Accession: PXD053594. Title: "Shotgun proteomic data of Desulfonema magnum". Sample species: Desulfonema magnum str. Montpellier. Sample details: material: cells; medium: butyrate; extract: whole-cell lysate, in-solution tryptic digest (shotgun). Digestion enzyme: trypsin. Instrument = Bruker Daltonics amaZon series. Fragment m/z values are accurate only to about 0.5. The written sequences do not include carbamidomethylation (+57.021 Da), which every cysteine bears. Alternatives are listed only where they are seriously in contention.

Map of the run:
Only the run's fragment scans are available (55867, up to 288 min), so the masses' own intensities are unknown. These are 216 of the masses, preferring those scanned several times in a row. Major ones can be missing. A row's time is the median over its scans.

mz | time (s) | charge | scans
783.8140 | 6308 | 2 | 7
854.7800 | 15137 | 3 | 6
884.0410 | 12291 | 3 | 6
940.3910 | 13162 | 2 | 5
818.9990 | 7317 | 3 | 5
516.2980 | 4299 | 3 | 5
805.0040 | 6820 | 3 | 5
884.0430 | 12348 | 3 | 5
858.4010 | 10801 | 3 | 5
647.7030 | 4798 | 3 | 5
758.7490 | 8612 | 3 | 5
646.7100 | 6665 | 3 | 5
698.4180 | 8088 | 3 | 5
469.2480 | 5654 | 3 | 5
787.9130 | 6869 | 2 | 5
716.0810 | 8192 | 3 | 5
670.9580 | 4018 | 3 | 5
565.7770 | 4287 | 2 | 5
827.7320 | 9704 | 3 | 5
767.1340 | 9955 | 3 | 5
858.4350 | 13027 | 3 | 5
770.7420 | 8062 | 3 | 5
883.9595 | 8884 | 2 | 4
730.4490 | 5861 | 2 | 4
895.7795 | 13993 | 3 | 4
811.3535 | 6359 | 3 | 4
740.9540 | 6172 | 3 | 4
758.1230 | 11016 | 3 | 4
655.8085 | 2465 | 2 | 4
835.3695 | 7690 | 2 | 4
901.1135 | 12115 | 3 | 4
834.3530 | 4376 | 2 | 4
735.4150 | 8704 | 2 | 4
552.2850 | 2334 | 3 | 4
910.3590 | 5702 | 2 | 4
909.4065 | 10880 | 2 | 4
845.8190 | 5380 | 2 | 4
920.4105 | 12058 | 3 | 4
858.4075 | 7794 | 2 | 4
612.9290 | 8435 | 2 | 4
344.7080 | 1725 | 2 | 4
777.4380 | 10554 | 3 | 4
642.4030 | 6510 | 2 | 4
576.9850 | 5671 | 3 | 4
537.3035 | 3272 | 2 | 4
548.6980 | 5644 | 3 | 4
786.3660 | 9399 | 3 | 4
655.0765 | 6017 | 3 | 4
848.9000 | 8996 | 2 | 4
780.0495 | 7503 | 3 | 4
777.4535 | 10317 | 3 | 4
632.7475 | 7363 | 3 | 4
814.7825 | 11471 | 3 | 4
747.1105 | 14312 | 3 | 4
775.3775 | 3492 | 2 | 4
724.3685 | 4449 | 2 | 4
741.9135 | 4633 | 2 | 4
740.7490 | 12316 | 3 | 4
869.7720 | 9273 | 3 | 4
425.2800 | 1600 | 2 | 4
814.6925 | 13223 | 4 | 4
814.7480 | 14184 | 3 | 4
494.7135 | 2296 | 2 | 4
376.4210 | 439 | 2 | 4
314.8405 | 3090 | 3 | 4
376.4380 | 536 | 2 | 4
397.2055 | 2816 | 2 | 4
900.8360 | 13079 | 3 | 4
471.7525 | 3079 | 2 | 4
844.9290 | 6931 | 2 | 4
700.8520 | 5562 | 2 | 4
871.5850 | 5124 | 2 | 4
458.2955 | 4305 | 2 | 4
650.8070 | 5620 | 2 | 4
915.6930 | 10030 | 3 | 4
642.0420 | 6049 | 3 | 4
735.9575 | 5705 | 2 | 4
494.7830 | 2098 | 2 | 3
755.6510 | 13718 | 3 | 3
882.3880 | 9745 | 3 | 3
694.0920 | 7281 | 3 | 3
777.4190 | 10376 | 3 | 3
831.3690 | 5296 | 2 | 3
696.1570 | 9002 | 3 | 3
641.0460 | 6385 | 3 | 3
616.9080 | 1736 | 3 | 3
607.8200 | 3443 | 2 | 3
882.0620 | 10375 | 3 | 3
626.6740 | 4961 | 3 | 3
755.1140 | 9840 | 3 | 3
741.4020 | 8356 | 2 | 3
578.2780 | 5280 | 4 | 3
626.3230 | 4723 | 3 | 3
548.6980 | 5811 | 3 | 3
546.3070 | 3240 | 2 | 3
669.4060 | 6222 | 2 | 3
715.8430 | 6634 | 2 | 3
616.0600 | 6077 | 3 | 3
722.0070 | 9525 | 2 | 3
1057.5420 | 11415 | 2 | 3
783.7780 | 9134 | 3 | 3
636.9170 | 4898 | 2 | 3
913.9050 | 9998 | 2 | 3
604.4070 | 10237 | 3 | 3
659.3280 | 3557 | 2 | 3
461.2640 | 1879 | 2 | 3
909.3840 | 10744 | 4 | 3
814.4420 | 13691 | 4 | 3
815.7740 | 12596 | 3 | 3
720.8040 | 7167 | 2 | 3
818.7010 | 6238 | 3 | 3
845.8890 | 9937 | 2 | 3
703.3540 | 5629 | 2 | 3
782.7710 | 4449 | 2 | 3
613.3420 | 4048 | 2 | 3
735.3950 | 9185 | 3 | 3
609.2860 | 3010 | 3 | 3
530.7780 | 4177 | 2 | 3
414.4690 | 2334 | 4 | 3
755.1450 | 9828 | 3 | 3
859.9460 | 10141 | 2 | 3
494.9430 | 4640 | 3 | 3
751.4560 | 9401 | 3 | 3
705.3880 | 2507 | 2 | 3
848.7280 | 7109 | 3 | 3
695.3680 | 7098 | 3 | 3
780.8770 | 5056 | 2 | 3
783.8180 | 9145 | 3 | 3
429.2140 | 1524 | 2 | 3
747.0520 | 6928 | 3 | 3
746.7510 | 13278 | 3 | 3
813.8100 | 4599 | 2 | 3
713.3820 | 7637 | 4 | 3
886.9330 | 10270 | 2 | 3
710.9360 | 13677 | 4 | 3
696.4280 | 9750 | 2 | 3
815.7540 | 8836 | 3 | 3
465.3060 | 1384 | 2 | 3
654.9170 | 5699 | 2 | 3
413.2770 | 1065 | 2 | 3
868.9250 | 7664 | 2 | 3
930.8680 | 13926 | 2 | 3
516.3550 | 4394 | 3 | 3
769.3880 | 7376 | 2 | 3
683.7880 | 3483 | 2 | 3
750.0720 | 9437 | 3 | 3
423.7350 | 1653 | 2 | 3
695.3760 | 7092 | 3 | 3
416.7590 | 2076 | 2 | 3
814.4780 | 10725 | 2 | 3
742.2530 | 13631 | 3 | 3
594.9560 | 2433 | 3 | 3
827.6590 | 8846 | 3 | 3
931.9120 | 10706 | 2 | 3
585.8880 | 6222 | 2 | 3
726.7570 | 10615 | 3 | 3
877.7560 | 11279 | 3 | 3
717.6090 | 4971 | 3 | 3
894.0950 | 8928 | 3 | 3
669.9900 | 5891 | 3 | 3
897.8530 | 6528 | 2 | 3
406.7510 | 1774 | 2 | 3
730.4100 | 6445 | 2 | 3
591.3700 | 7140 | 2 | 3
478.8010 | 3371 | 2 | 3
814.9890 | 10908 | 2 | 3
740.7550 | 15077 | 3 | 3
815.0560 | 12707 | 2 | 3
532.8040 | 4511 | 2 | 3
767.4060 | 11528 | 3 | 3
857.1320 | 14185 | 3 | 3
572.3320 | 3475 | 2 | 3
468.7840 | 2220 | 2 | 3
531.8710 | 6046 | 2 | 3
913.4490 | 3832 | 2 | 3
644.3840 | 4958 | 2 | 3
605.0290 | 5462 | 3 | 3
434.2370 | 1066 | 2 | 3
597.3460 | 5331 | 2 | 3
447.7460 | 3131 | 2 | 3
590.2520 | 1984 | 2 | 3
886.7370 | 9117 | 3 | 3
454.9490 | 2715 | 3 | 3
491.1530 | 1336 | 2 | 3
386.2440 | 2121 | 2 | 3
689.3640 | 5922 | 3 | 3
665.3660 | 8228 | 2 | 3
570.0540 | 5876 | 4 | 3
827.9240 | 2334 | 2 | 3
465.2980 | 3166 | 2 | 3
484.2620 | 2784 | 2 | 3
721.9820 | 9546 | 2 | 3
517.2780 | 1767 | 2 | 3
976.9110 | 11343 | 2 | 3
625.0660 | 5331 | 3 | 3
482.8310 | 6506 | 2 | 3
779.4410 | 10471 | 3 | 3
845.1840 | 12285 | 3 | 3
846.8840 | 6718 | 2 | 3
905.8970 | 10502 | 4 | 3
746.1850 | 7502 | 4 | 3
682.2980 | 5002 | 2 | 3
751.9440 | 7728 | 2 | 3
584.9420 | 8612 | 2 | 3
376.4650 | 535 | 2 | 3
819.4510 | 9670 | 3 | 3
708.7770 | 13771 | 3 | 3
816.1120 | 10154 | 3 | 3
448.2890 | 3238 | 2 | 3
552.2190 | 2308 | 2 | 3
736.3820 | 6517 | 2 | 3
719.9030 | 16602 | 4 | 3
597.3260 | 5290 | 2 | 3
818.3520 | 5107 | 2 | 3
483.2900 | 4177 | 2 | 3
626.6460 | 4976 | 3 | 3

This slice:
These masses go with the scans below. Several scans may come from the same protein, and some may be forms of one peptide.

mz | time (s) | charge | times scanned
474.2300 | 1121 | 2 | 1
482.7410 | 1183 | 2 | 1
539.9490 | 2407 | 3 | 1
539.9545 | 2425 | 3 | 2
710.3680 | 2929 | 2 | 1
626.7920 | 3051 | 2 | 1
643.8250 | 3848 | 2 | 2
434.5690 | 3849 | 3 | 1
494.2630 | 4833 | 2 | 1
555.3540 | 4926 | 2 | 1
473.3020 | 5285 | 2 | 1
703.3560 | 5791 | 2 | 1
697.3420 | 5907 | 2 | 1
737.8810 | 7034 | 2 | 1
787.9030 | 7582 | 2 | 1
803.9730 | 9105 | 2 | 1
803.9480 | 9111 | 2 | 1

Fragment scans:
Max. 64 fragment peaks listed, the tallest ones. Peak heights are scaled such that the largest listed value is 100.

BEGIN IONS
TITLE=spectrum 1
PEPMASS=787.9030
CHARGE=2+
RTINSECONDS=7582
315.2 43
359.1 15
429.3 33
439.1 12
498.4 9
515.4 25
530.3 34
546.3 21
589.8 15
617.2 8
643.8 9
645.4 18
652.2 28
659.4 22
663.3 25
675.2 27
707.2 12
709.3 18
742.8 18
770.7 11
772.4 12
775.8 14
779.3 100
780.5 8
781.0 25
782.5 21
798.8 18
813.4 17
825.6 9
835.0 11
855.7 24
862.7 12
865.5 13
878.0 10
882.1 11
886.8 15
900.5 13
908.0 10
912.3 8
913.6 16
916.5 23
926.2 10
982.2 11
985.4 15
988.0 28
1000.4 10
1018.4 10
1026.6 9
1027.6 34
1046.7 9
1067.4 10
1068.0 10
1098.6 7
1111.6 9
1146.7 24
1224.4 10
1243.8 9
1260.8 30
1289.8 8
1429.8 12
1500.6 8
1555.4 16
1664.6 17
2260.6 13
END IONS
Call: DGIFLEQLETNPAK
Reliability: 99%
Could also be: n/a
Protein: Fumarate hydratase class I (fumA, A0A975BU05)
Peak annotations: y3 315.2 | y4 429.3 | y9^2 515.4 | y5 530.3 | b5 546.3 | y11^2 645.4 | y6 659.4 | b6 675.2 | y7 772.4 | prec-H2O^2 779.3 | y8 900.5 | b8 916.5 | b9-H2O 1027.6 | b10 1146.7 | b11 1260.8 | y11 1289.8

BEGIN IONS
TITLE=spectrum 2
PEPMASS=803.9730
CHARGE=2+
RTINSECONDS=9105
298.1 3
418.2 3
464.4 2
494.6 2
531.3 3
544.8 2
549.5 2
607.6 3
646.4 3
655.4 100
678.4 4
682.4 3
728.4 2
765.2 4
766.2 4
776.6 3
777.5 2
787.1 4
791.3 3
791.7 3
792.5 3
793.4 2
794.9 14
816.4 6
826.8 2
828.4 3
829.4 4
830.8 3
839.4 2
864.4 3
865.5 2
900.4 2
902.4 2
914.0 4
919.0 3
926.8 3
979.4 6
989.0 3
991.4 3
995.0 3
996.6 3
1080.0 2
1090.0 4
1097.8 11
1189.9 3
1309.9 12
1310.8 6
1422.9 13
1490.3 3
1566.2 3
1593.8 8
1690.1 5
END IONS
Call: ALLPDPAIATLIENR
Reliability: 99%
Could also be: n/a
Protein: Cobalamin biosynthesis protein domain-containing protein (dnm_030350, A0A975BKD8)
Peak annotations: b3 298.1 | y3 418.2 | y4 531.3 | y10^2 549.5 | y12^2 655.4 | b7 678.4 | y6-NH3 728.4 | b8 791.7 | prec-H2O^2 794.9 | y7 816.4 | y10 1097.8 | b12 1189.9 | y12 1309.9 | y12+i 1310.8 | y13 1422.9

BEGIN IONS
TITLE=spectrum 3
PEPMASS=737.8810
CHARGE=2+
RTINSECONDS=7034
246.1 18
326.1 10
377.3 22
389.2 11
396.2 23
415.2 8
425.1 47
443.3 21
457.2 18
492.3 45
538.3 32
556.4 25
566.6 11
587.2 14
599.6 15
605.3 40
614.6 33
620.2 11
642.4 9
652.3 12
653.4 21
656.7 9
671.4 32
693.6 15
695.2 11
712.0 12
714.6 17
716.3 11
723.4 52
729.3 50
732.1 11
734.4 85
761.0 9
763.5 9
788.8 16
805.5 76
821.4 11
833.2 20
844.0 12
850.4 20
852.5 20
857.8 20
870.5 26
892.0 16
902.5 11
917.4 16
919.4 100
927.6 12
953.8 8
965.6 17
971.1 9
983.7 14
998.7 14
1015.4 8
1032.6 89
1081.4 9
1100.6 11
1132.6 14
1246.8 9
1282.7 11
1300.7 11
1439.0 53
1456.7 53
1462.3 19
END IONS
Call: EVDVLNAELDMAR
Reliability: 99%
Could also be: n/a
Protein: Methylene-tetrahydrofolate reductase C terminal domain-containing protein (dnm_036660, A0A975BLW3)
Peak annotations: b3-H2O 326.1 | y3 377.3 | a4 415.2 | b4 443.3 | y4 492.3 | b5-H2O 538.3 | b5 556.4 | y10^2 566.6 | y5 605.3 | a6 642.4 | b6-H2O 652.3 | b6-NH3 653.4 | b7-H2O 723.4 | prec-H2O^2 729.3 | y6 734.4 | y7 805.5 | b8-H2O 852.5 | b8 870.5 | y8-NH3 902.5 | y8 919.4 | b9-H2O 965.6 | b9 983.7 | y9 1032.6 | y11 1246.8 | b12-H2O 1282.7 | b12 1300.7

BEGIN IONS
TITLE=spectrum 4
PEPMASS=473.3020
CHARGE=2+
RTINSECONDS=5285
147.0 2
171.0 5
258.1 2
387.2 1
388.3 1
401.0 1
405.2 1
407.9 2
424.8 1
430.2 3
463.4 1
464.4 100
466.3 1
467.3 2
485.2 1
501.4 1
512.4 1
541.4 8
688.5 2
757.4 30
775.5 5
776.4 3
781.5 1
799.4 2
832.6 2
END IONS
Call: LGSFPVVVK
Reliability: 99%
Could also be: n/a
Protein: Succinate--CoA ligase [ADP-forming] subunit beta (sucC2, A0A975GQF9)
Peak annotations: b2 171.0 | b4 405.2 | prec-H2O^2 464.4 | y5 541.4 | y6 688.5 | y7-H2O 757.4 | y7 775.5 | y7+i 776.4 | b8 799.4 | y8 832.6

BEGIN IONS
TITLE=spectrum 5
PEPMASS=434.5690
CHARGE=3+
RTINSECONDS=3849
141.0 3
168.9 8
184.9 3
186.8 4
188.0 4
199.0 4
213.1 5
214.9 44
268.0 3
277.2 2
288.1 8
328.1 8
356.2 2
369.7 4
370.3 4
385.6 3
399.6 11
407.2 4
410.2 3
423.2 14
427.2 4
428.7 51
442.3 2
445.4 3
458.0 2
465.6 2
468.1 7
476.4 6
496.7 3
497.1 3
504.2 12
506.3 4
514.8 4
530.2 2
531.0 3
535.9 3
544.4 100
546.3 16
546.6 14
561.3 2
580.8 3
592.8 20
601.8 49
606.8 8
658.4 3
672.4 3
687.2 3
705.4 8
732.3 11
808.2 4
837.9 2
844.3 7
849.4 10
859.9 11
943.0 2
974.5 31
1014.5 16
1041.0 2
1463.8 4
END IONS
Call: VDLNKPMSEIR
Reliability: 99%
Could also be: n/a
Protein: Fumarate hydratase class I (fumA, A0A975BU05)
Peak annotations: b2 214.9 | y2 288.1 | b3 328.1 | b7^2 399.6 | prec-H2O^3 428.7 | b4 442.3 | y4 504.2 | y9^2 544.4 | y10-H2O^2 592.8 | y10^2 601.8 | y6 732.3 | y8 974.5 | b9 1014.5

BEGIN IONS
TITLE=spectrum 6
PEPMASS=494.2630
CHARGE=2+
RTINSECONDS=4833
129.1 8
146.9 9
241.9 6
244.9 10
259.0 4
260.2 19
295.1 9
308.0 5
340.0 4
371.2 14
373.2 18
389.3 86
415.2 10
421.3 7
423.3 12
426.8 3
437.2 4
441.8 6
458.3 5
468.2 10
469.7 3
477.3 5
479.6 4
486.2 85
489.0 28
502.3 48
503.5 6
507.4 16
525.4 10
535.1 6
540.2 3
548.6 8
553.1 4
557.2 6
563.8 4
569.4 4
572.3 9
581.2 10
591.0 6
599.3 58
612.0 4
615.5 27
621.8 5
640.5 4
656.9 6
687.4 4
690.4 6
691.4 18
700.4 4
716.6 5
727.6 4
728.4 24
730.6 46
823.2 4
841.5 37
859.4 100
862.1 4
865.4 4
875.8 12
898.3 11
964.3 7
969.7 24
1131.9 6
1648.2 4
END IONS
Call: GAEDIIEIK
Reliability: 99%
Could also be: n/a
Protein: Malate dehydrogenase (mdh2, A0A975BR22)
Peak annotations: b2 129.1 | y1 146.9 | y2 260.2 | y3-H2O 371.2 | b4 373.2 | y3 389.3 | a5 458.3 | b5-H2O 468.2 | b5 486.2 | y4 502.3 | y4+i 503.5 | b6-H2O 581.2 | b6 599.3 | y5 615.5 | a7 700.4 | b7 728.4 | y6 730.6 | b8 841.5 | y7 859.4

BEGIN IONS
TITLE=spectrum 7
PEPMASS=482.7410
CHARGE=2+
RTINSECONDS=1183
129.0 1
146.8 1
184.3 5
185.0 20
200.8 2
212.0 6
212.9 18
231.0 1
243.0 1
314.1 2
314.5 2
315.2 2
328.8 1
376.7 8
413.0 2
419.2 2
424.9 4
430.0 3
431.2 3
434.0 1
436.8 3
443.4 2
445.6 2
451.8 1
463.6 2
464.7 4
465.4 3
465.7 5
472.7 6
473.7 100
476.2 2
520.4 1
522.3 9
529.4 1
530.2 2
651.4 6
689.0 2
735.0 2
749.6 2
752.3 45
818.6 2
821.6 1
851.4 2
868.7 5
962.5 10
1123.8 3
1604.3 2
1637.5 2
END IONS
Call: IVTESCQK
Reliability: 99%
Could also be: n/a
Protein: Fumarate hydratase class I (fumA, A0A975BU05)
Peak annotations: a2 185.0 | b2 212.9 | b3 314.1 | y6^2 376.7 | prec-H2O^2 473.7 | y4 522.3 | b5 530.2 | y5 651.4 | y6 752.3 | y7 851.4

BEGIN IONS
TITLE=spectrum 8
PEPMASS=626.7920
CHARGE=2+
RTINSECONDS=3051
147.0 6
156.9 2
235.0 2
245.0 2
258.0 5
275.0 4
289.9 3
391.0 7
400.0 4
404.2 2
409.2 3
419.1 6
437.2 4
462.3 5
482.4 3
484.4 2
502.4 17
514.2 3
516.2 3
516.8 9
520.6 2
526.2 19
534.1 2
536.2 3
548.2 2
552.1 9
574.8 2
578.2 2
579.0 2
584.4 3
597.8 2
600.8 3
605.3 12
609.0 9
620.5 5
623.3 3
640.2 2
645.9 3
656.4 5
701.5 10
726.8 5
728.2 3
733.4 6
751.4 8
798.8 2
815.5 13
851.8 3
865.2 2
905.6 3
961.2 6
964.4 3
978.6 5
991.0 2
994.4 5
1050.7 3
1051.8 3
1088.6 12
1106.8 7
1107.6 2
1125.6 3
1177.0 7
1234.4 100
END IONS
Call: SDSFDAQNLQK
Reliability: 99%
Could also be: n/a
Protein: Toxic anion resistance protein (dnm_072510, A0A975BT33)
Peak annotations: b4 437.2 | y8^2 482.4 | y4-H2O 484.4 | y4 502.4 | y9-H2O^2 516.8 | y9^2 526.2 | b5 552.1 | b6-H2O 605.3 | b6 623.3 | y6 701.5 | b7-H2O 733.4 | b7 751.4 | b9 978.6 | y9 1050.7 | b10-H2O 1088.6

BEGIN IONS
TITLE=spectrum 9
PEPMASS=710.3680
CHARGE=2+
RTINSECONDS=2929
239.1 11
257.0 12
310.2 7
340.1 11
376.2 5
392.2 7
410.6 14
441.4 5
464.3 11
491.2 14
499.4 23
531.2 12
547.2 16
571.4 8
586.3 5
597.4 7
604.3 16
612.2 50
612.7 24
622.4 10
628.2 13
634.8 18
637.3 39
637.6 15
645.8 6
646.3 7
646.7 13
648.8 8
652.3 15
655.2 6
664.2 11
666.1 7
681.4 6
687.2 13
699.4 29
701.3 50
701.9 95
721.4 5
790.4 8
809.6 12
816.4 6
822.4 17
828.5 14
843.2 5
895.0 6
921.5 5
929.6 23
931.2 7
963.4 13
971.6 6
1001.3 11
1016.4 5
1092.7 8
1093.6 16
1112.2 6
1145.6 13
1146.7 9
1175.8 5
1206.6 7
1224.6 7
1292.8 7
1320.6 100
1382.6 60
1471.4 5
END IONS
Call: VPMYTESLSHQK
Reliability: 99%
Could also be: n/a
Protein: Fused isobutyryl-CoA mutase (icmF, A0A975BXT4)
Peak annotations: b3-H2O 310.2 | b4 491.2 | y4 499.4 | y9^2 547.2 | y5 or y10^2 612.2 | b11^2 637.3 | y6-H2O 681.4 | y6 699.4 | prec-H2O^2 701.3 | b6 721.4 | b7-H2O 790.4 | y7 828.5 | b8 921.5 | y8 929.6 | y9 1092.7 | b10 1145.6 | b10+i 1146.7 | y10-NH3 1206.6 | y11 1320.6

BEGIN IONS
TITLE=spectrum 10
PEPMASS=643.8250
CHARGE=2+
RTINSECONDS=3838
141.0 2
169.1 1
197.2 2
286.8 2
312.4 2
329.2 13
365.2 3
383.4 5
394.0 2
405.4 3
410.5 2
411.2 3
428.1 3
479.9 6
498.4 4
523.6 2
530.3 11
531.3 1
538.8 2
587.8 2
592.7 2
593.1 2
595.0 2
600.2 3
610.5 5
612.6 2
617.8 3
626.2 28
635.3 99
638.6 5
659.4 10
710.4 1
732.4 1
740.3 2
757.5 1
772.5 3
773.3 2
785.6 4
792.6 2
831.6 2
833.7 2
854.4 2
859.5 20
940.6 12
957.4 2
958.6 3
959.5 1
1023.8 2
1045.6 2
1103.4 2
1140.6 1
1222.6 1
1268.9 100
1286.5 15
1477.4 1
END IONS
Call: QISVSIENSPGR
Reliability: 99%
Could also be: n/a
Protein: ACT domain-containing protein (dnm_025920, A0A975BJN9)
Peak annotations: b3 or y3 329.2 | b4-NH3 411.2 | y9^2 479.9 | b5-NH3 498.4 | y5 530.3 | y5+i 531.3 | b6-H2O 610.5 | prec-H2O^2 635.3 | y6 659.4 | b7-NH3 740.3 | b7 757.5 | y7 772.5 | y7+i 773.3 | b8-NH3 854.4 | y8 859.5 | b9-H2O or y9-H2O 940.6 | y10 1045.6 | y11-H2O 1140.6

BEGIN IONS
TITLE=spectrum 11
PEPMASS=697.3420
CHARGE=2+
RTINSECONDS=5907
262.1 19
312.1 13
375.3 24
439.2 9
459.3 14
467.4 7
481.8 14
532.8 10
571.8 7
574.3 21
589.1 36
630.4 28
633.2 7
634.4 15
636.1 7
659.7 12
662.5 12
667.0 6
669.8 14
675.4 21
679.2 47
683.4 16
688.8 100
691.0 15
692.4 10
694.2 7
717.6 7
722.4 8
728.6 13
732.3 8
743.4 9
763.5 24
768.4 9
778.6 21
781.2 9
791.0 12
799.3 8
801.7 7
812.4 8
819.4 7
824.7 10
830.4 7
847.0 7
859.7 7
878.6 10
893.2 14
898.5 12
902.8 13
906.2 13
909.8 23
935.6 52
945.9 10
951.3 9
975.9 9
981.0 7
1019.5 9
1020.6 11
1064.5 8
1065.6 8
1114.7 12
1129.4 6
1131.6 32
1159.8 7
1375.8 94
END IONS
Call: DTLEGDTSSLLSR
Reliability: 99%
Could also be: n/a
Protein: Fused isobutyryl-CoA mutase (icmF, A0A975BXT4)
Peak annotations: y2 262.1 | b3-H2O 312.1 | y3 375.3 | b4 459.3 | y10^2 532.8 | y11^2 589.1 | y6 662.5 | prec-H2O^2 688.8 | b7 732.3 | y7 763.5 | b8 819.4 | y8 878.6 | b9 906.2 | y9 935.6 | b10 1019.5 | y10 1064.5 | b11-H2O 1114.7

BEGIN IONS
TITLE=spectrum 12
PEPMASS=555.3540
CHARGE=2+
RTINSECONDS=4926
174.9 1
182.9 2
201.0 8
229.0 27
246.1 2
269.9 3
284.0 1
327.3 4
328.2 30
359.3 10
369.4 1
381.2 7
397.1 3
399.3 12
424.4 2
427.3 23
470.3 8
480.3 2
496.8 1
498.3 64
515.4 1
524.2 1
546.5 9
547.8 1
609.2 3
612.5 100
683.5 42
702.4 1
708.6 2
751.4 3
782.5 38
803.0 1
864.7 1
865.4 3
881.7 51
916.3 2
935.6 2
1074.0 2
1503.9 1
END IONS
Call: IVPSVVRIAR
Reliability: 95%
Could also be: n/a
Protein: GGDEF and PAS domains-containing protein (dnm_073830, A0A975GRR9)
Peak annotations: y2-NH3 229.0 | y2 246.1 | y3 359.3 | b4 397.1 | y4 515.4 | prec-H2O^2 546.5 | b7 751.4 | b9 935.6

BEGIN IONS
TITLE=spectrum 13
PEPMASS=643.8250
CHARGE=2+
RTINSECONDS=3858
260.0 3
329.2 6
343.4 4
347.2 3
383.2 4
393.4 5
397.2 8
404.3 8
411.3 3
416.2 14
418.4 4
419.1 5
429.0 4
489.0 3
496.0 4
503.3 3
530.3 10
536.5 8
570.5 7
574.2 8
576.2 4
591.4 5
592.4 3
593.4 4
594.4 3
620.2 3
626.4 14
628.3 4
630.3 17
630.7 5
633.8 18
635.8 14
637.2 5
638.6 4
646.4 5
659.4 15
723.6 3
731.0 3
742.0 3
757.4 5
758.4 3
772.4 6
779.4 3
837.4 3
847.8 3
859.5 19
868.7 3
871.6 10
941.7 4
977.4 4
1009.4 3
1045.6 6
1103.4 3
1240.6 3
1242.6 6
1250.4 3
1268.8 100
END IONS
Same precursor as scan 10 and at about the same time. Recurring here: scan 10's b7, y5, y6, y7, y8 and y10.
Call: QISVSIENSPGR
Reliability: 99%
Could also be: n/a
Protein: ACT domain-containing protein (dnm_025920, A0A975BJN9)
Peak annotations: b4-NH3 411.3 | y4 416.2 | y5 530.3 | b6 628.3 | prec-NH3^2 635.8 | y6 659.4 | b7 757.4 | y7 772.4 | y8 859.5 | b8 871.6 | y10 1045.6

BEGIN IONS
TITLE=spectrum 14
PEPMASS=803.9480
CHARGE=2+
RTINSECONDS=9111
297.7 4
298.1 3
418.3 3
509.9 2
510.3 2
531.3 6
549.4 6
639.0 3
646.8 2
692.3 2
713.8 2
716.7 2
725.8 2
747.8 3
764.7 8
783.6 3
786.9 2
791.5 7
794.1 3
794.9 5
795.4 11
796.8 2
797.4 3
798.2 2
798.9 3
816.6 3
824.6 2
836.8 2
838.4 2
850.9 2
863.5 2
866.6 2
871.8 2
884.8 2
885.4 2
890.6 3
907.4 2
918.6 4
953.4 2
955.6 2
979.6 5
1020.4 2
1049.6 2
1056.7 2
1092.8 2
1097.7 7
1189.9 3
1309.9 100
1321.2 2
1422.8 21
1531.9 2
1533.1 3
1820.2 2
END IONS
The same precursor as scan 2 and at about the same time. Recurring here: scan 2's b12, y3, y4, y7, y10, y10^2, y12 and y13.
Call: ALLPDPAIATLIENR
Reliability: 90%
Could also be: n/a
Protein: Cobalamin biosynthesis protein domain-containing protein (dnm_030350, A0A975BKD8)
Peak annotations: b3 298.1 | y3 418.3 | b5 510.3 | y4 531.3 | y10^2 549.4 | b8 791.5 | y7 816.6 | y10 1097.7 | b12 1189.9 | y12 1309.9 | y13 1422.8

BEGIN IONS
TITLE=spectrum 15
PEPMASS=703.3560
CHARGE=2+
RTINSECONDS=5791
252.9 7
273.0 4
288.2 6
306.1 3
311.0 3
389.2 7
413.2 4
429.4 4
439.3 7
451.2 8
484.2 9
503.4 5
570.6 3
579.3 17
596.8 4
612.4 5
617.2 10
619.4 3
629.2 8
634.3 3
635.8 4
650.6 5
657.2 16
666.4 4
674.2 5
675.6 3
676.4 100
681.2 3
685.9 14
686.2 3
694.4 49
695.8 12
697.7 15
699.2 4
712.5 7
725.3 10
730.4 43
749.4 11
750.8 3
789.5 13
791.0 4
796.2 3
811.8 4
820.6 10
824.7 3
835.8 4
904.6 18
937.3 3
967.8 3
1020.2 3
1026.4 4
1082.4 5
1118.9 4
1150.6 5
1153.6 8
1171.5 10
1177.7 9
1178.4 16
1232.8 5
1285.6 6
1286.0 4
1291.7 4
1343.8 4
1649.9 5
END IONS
Call: LDSGEDLPQYLR
Reliability: 99%
Could also be: n/a
Protein: Fumarate hydratase class I (fumA, A0A975BU05)
Peak annotations: y3 451.2 | b5-H2O 484.2 | y4 579.3 | b6 617.2 | y5 676.4 | prec-H2O^2 694.4 | b7 730.4 | y6 789.5 | y7 904.6 | y10 1177.7

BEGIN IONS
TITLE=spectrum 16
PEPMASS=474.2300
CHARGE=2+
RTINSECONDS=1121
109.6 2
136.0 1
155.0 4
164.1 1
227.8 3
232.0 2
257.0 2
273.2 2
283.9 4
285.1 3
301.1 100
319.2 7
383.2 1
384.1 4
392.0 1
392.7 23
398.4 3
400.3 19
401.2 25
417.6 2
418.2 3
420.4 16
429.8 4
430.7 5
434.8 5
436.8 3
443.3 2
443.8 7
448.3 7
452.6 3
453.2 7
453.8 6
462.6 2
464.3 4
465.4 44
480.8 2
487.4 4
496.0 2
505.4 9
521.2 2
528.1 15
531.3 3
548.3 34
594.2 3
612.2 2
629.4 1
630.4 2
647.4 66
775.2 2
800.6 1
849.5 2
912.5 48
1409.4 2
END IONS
Call: YHVQTSGR
Reliability: 99%
Could also be: n/a
Protein: Fused isobutyryl-CoA mutase (icmF, A0A975BXT4)
Peak annotations: b2 301.1 | y3 319.2 | y7^2 392.7 | b3 400.3 | y4 420.4 | prec-H2O^2 465.4 | b4 528.1 | y5-NH3 531.3 | y5 548.3 | y6 647.4

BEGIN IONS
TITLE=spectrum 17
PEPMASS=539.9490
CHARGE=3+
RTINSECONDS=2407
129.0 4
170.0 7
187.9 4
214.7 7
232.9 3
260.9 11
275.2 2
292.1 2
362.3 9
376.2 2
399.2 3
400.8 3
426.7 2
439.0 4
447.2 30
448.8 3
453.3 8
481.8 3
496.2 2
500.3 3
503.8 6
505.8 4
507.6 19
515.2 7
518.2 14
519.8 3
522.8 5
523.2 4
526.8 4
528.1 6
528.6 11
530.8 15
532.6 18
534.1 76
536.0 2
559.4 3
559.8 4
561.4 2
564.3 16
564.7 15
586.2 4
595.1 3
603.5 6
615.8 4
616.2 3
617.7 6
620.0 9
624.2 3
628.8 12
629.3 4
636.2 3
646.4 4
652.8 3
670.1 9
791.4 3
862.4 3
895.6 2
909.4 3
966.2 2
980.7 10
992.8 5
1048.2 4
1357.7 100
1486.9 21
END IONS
Call: METEIYKPTHNVR
Reliability: 95%
Could also be: n/a
Protein: Fused isobutyryl-CoA mutase (icmF, A0A975BXT4)
Peak annotations: b2 260.9 | b3 or y6^2 362.3 | y8^2 507.6 | prec-H2O^3 534.1 | y9^2 564.3 | b5-H2O 586.2 | b10^2 615.8 | y10-H2O^2 620.0 | y10^2 628.8 | b7 895.6 | y11 1357.7 | y12 1486.9

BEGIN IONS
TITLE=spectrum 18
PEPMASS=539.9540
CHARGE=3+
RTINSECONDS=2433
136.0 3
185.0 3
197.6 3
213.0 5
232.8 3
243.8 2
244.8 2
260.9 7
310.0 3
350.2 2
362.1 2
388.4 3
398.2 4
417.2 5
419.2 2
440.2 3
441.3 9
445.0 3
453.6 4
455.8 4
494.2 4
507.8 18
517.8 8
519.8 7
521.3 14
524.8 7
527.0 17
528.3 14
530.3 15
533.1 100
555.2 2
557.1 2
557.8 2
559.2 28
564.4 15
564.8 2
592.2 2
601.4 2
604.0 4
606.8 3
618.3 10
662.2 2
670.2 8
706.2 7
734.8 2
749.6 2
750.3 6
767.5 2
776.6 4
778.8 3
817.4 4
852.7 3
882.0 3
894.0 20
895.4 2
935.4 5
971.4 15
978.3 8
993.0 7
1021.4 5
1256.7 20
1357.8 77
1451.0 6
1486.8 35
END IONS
Same precursor as scan 17 and at about the same time. The peaks in common include scan 17's b7, y8^2, y9^2, y11 and y12.
Call: METEIYKPTHNVR
Reliability: 99%
Could also be: n/a
Protein: Fused isobutyryl-CoA mutase (icmF, A0A975BXT4)
Peak annotations: imm(Y) 136.0 | b3 362.1 | y3 388.4 | y7-H2O^2 417.2 | y8^2 507.8 | y9^2 564.4 | b10-H2O^2 606.8 | b7 895.4 | y10 1256.7 | y11 1357.8 | y12 1486.8

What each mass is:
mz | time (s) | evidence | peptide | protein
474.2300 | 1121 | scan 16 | YHVQTSGR | icmF
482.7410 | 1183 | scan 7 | IVTESCQK | fumA
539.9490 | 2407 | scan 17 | METEIYKPTHNVR | icmF
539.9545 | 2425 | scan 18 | METEIYKPTHNVR | icmF
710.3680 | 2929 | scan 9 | VPMYTESLSHQK | icmF
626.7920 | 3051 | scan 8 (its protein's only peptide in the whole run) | SDSFDAQNLQK | Toxic anion resistance protein (A0A975BT33) (rests on one peptide)
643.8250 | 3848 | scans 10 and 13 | QISVSIENSPGR | ACT domain-containing protein (A0A975BJN9)
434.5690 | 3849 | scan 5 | VDLNKPMSEIR | fumA
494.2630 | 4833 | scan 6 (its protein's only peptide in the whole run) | GAEDIIEIK | mdh2 (rests on one peptide)
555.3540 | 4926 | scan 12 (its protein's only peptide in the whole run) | IVPSVVRIAR | GGDEF and PAS domains-containing protein (A0A975GRR9) (rests on one peptide)
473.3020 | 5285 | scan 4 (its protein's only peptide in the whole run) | LGSFPVVVK | sucC2 (rests on one peptide)
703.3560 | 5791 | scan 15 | LDSGEDLPQYLR | fumA
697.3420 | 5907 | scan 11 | DTLEGDTSSLLSR | icmF
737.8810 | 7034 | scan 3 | EVDVLNAELDMAR | Methylene-tetrahydrofolate reductase C terminal domain-containing protein (A0A975BLW3)
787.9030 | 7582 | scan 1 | DGIFLEQLETNPAK | fumA
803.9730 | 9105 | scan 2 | ALLPDPAIATLIENR | Cobalamin biosynthesis protein domain-containing protein (A0A975BKD8)
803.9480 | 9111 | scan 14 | ALLPDPAIATLIENR | Cobalamin biosynthesis protein domain-containing protein (A0A975BKD8)

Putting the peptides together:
- Scans 1, 5, 7 and 15: 4 peptides of Fumarate hydratase class I (fumA, A0A975BU05). These scans cover residues 329-342, 357-367, 400-411 and 465-472 of its 535 residues.
- Scans 9, 11, 16, 17 and 18: 4 peptides of Fused isobutyryl-CoA mutase (icmF, A0A975BXT4). These scans cover residues 1-13, 476-488, 534-545 and 857-864 of its 1093 residues.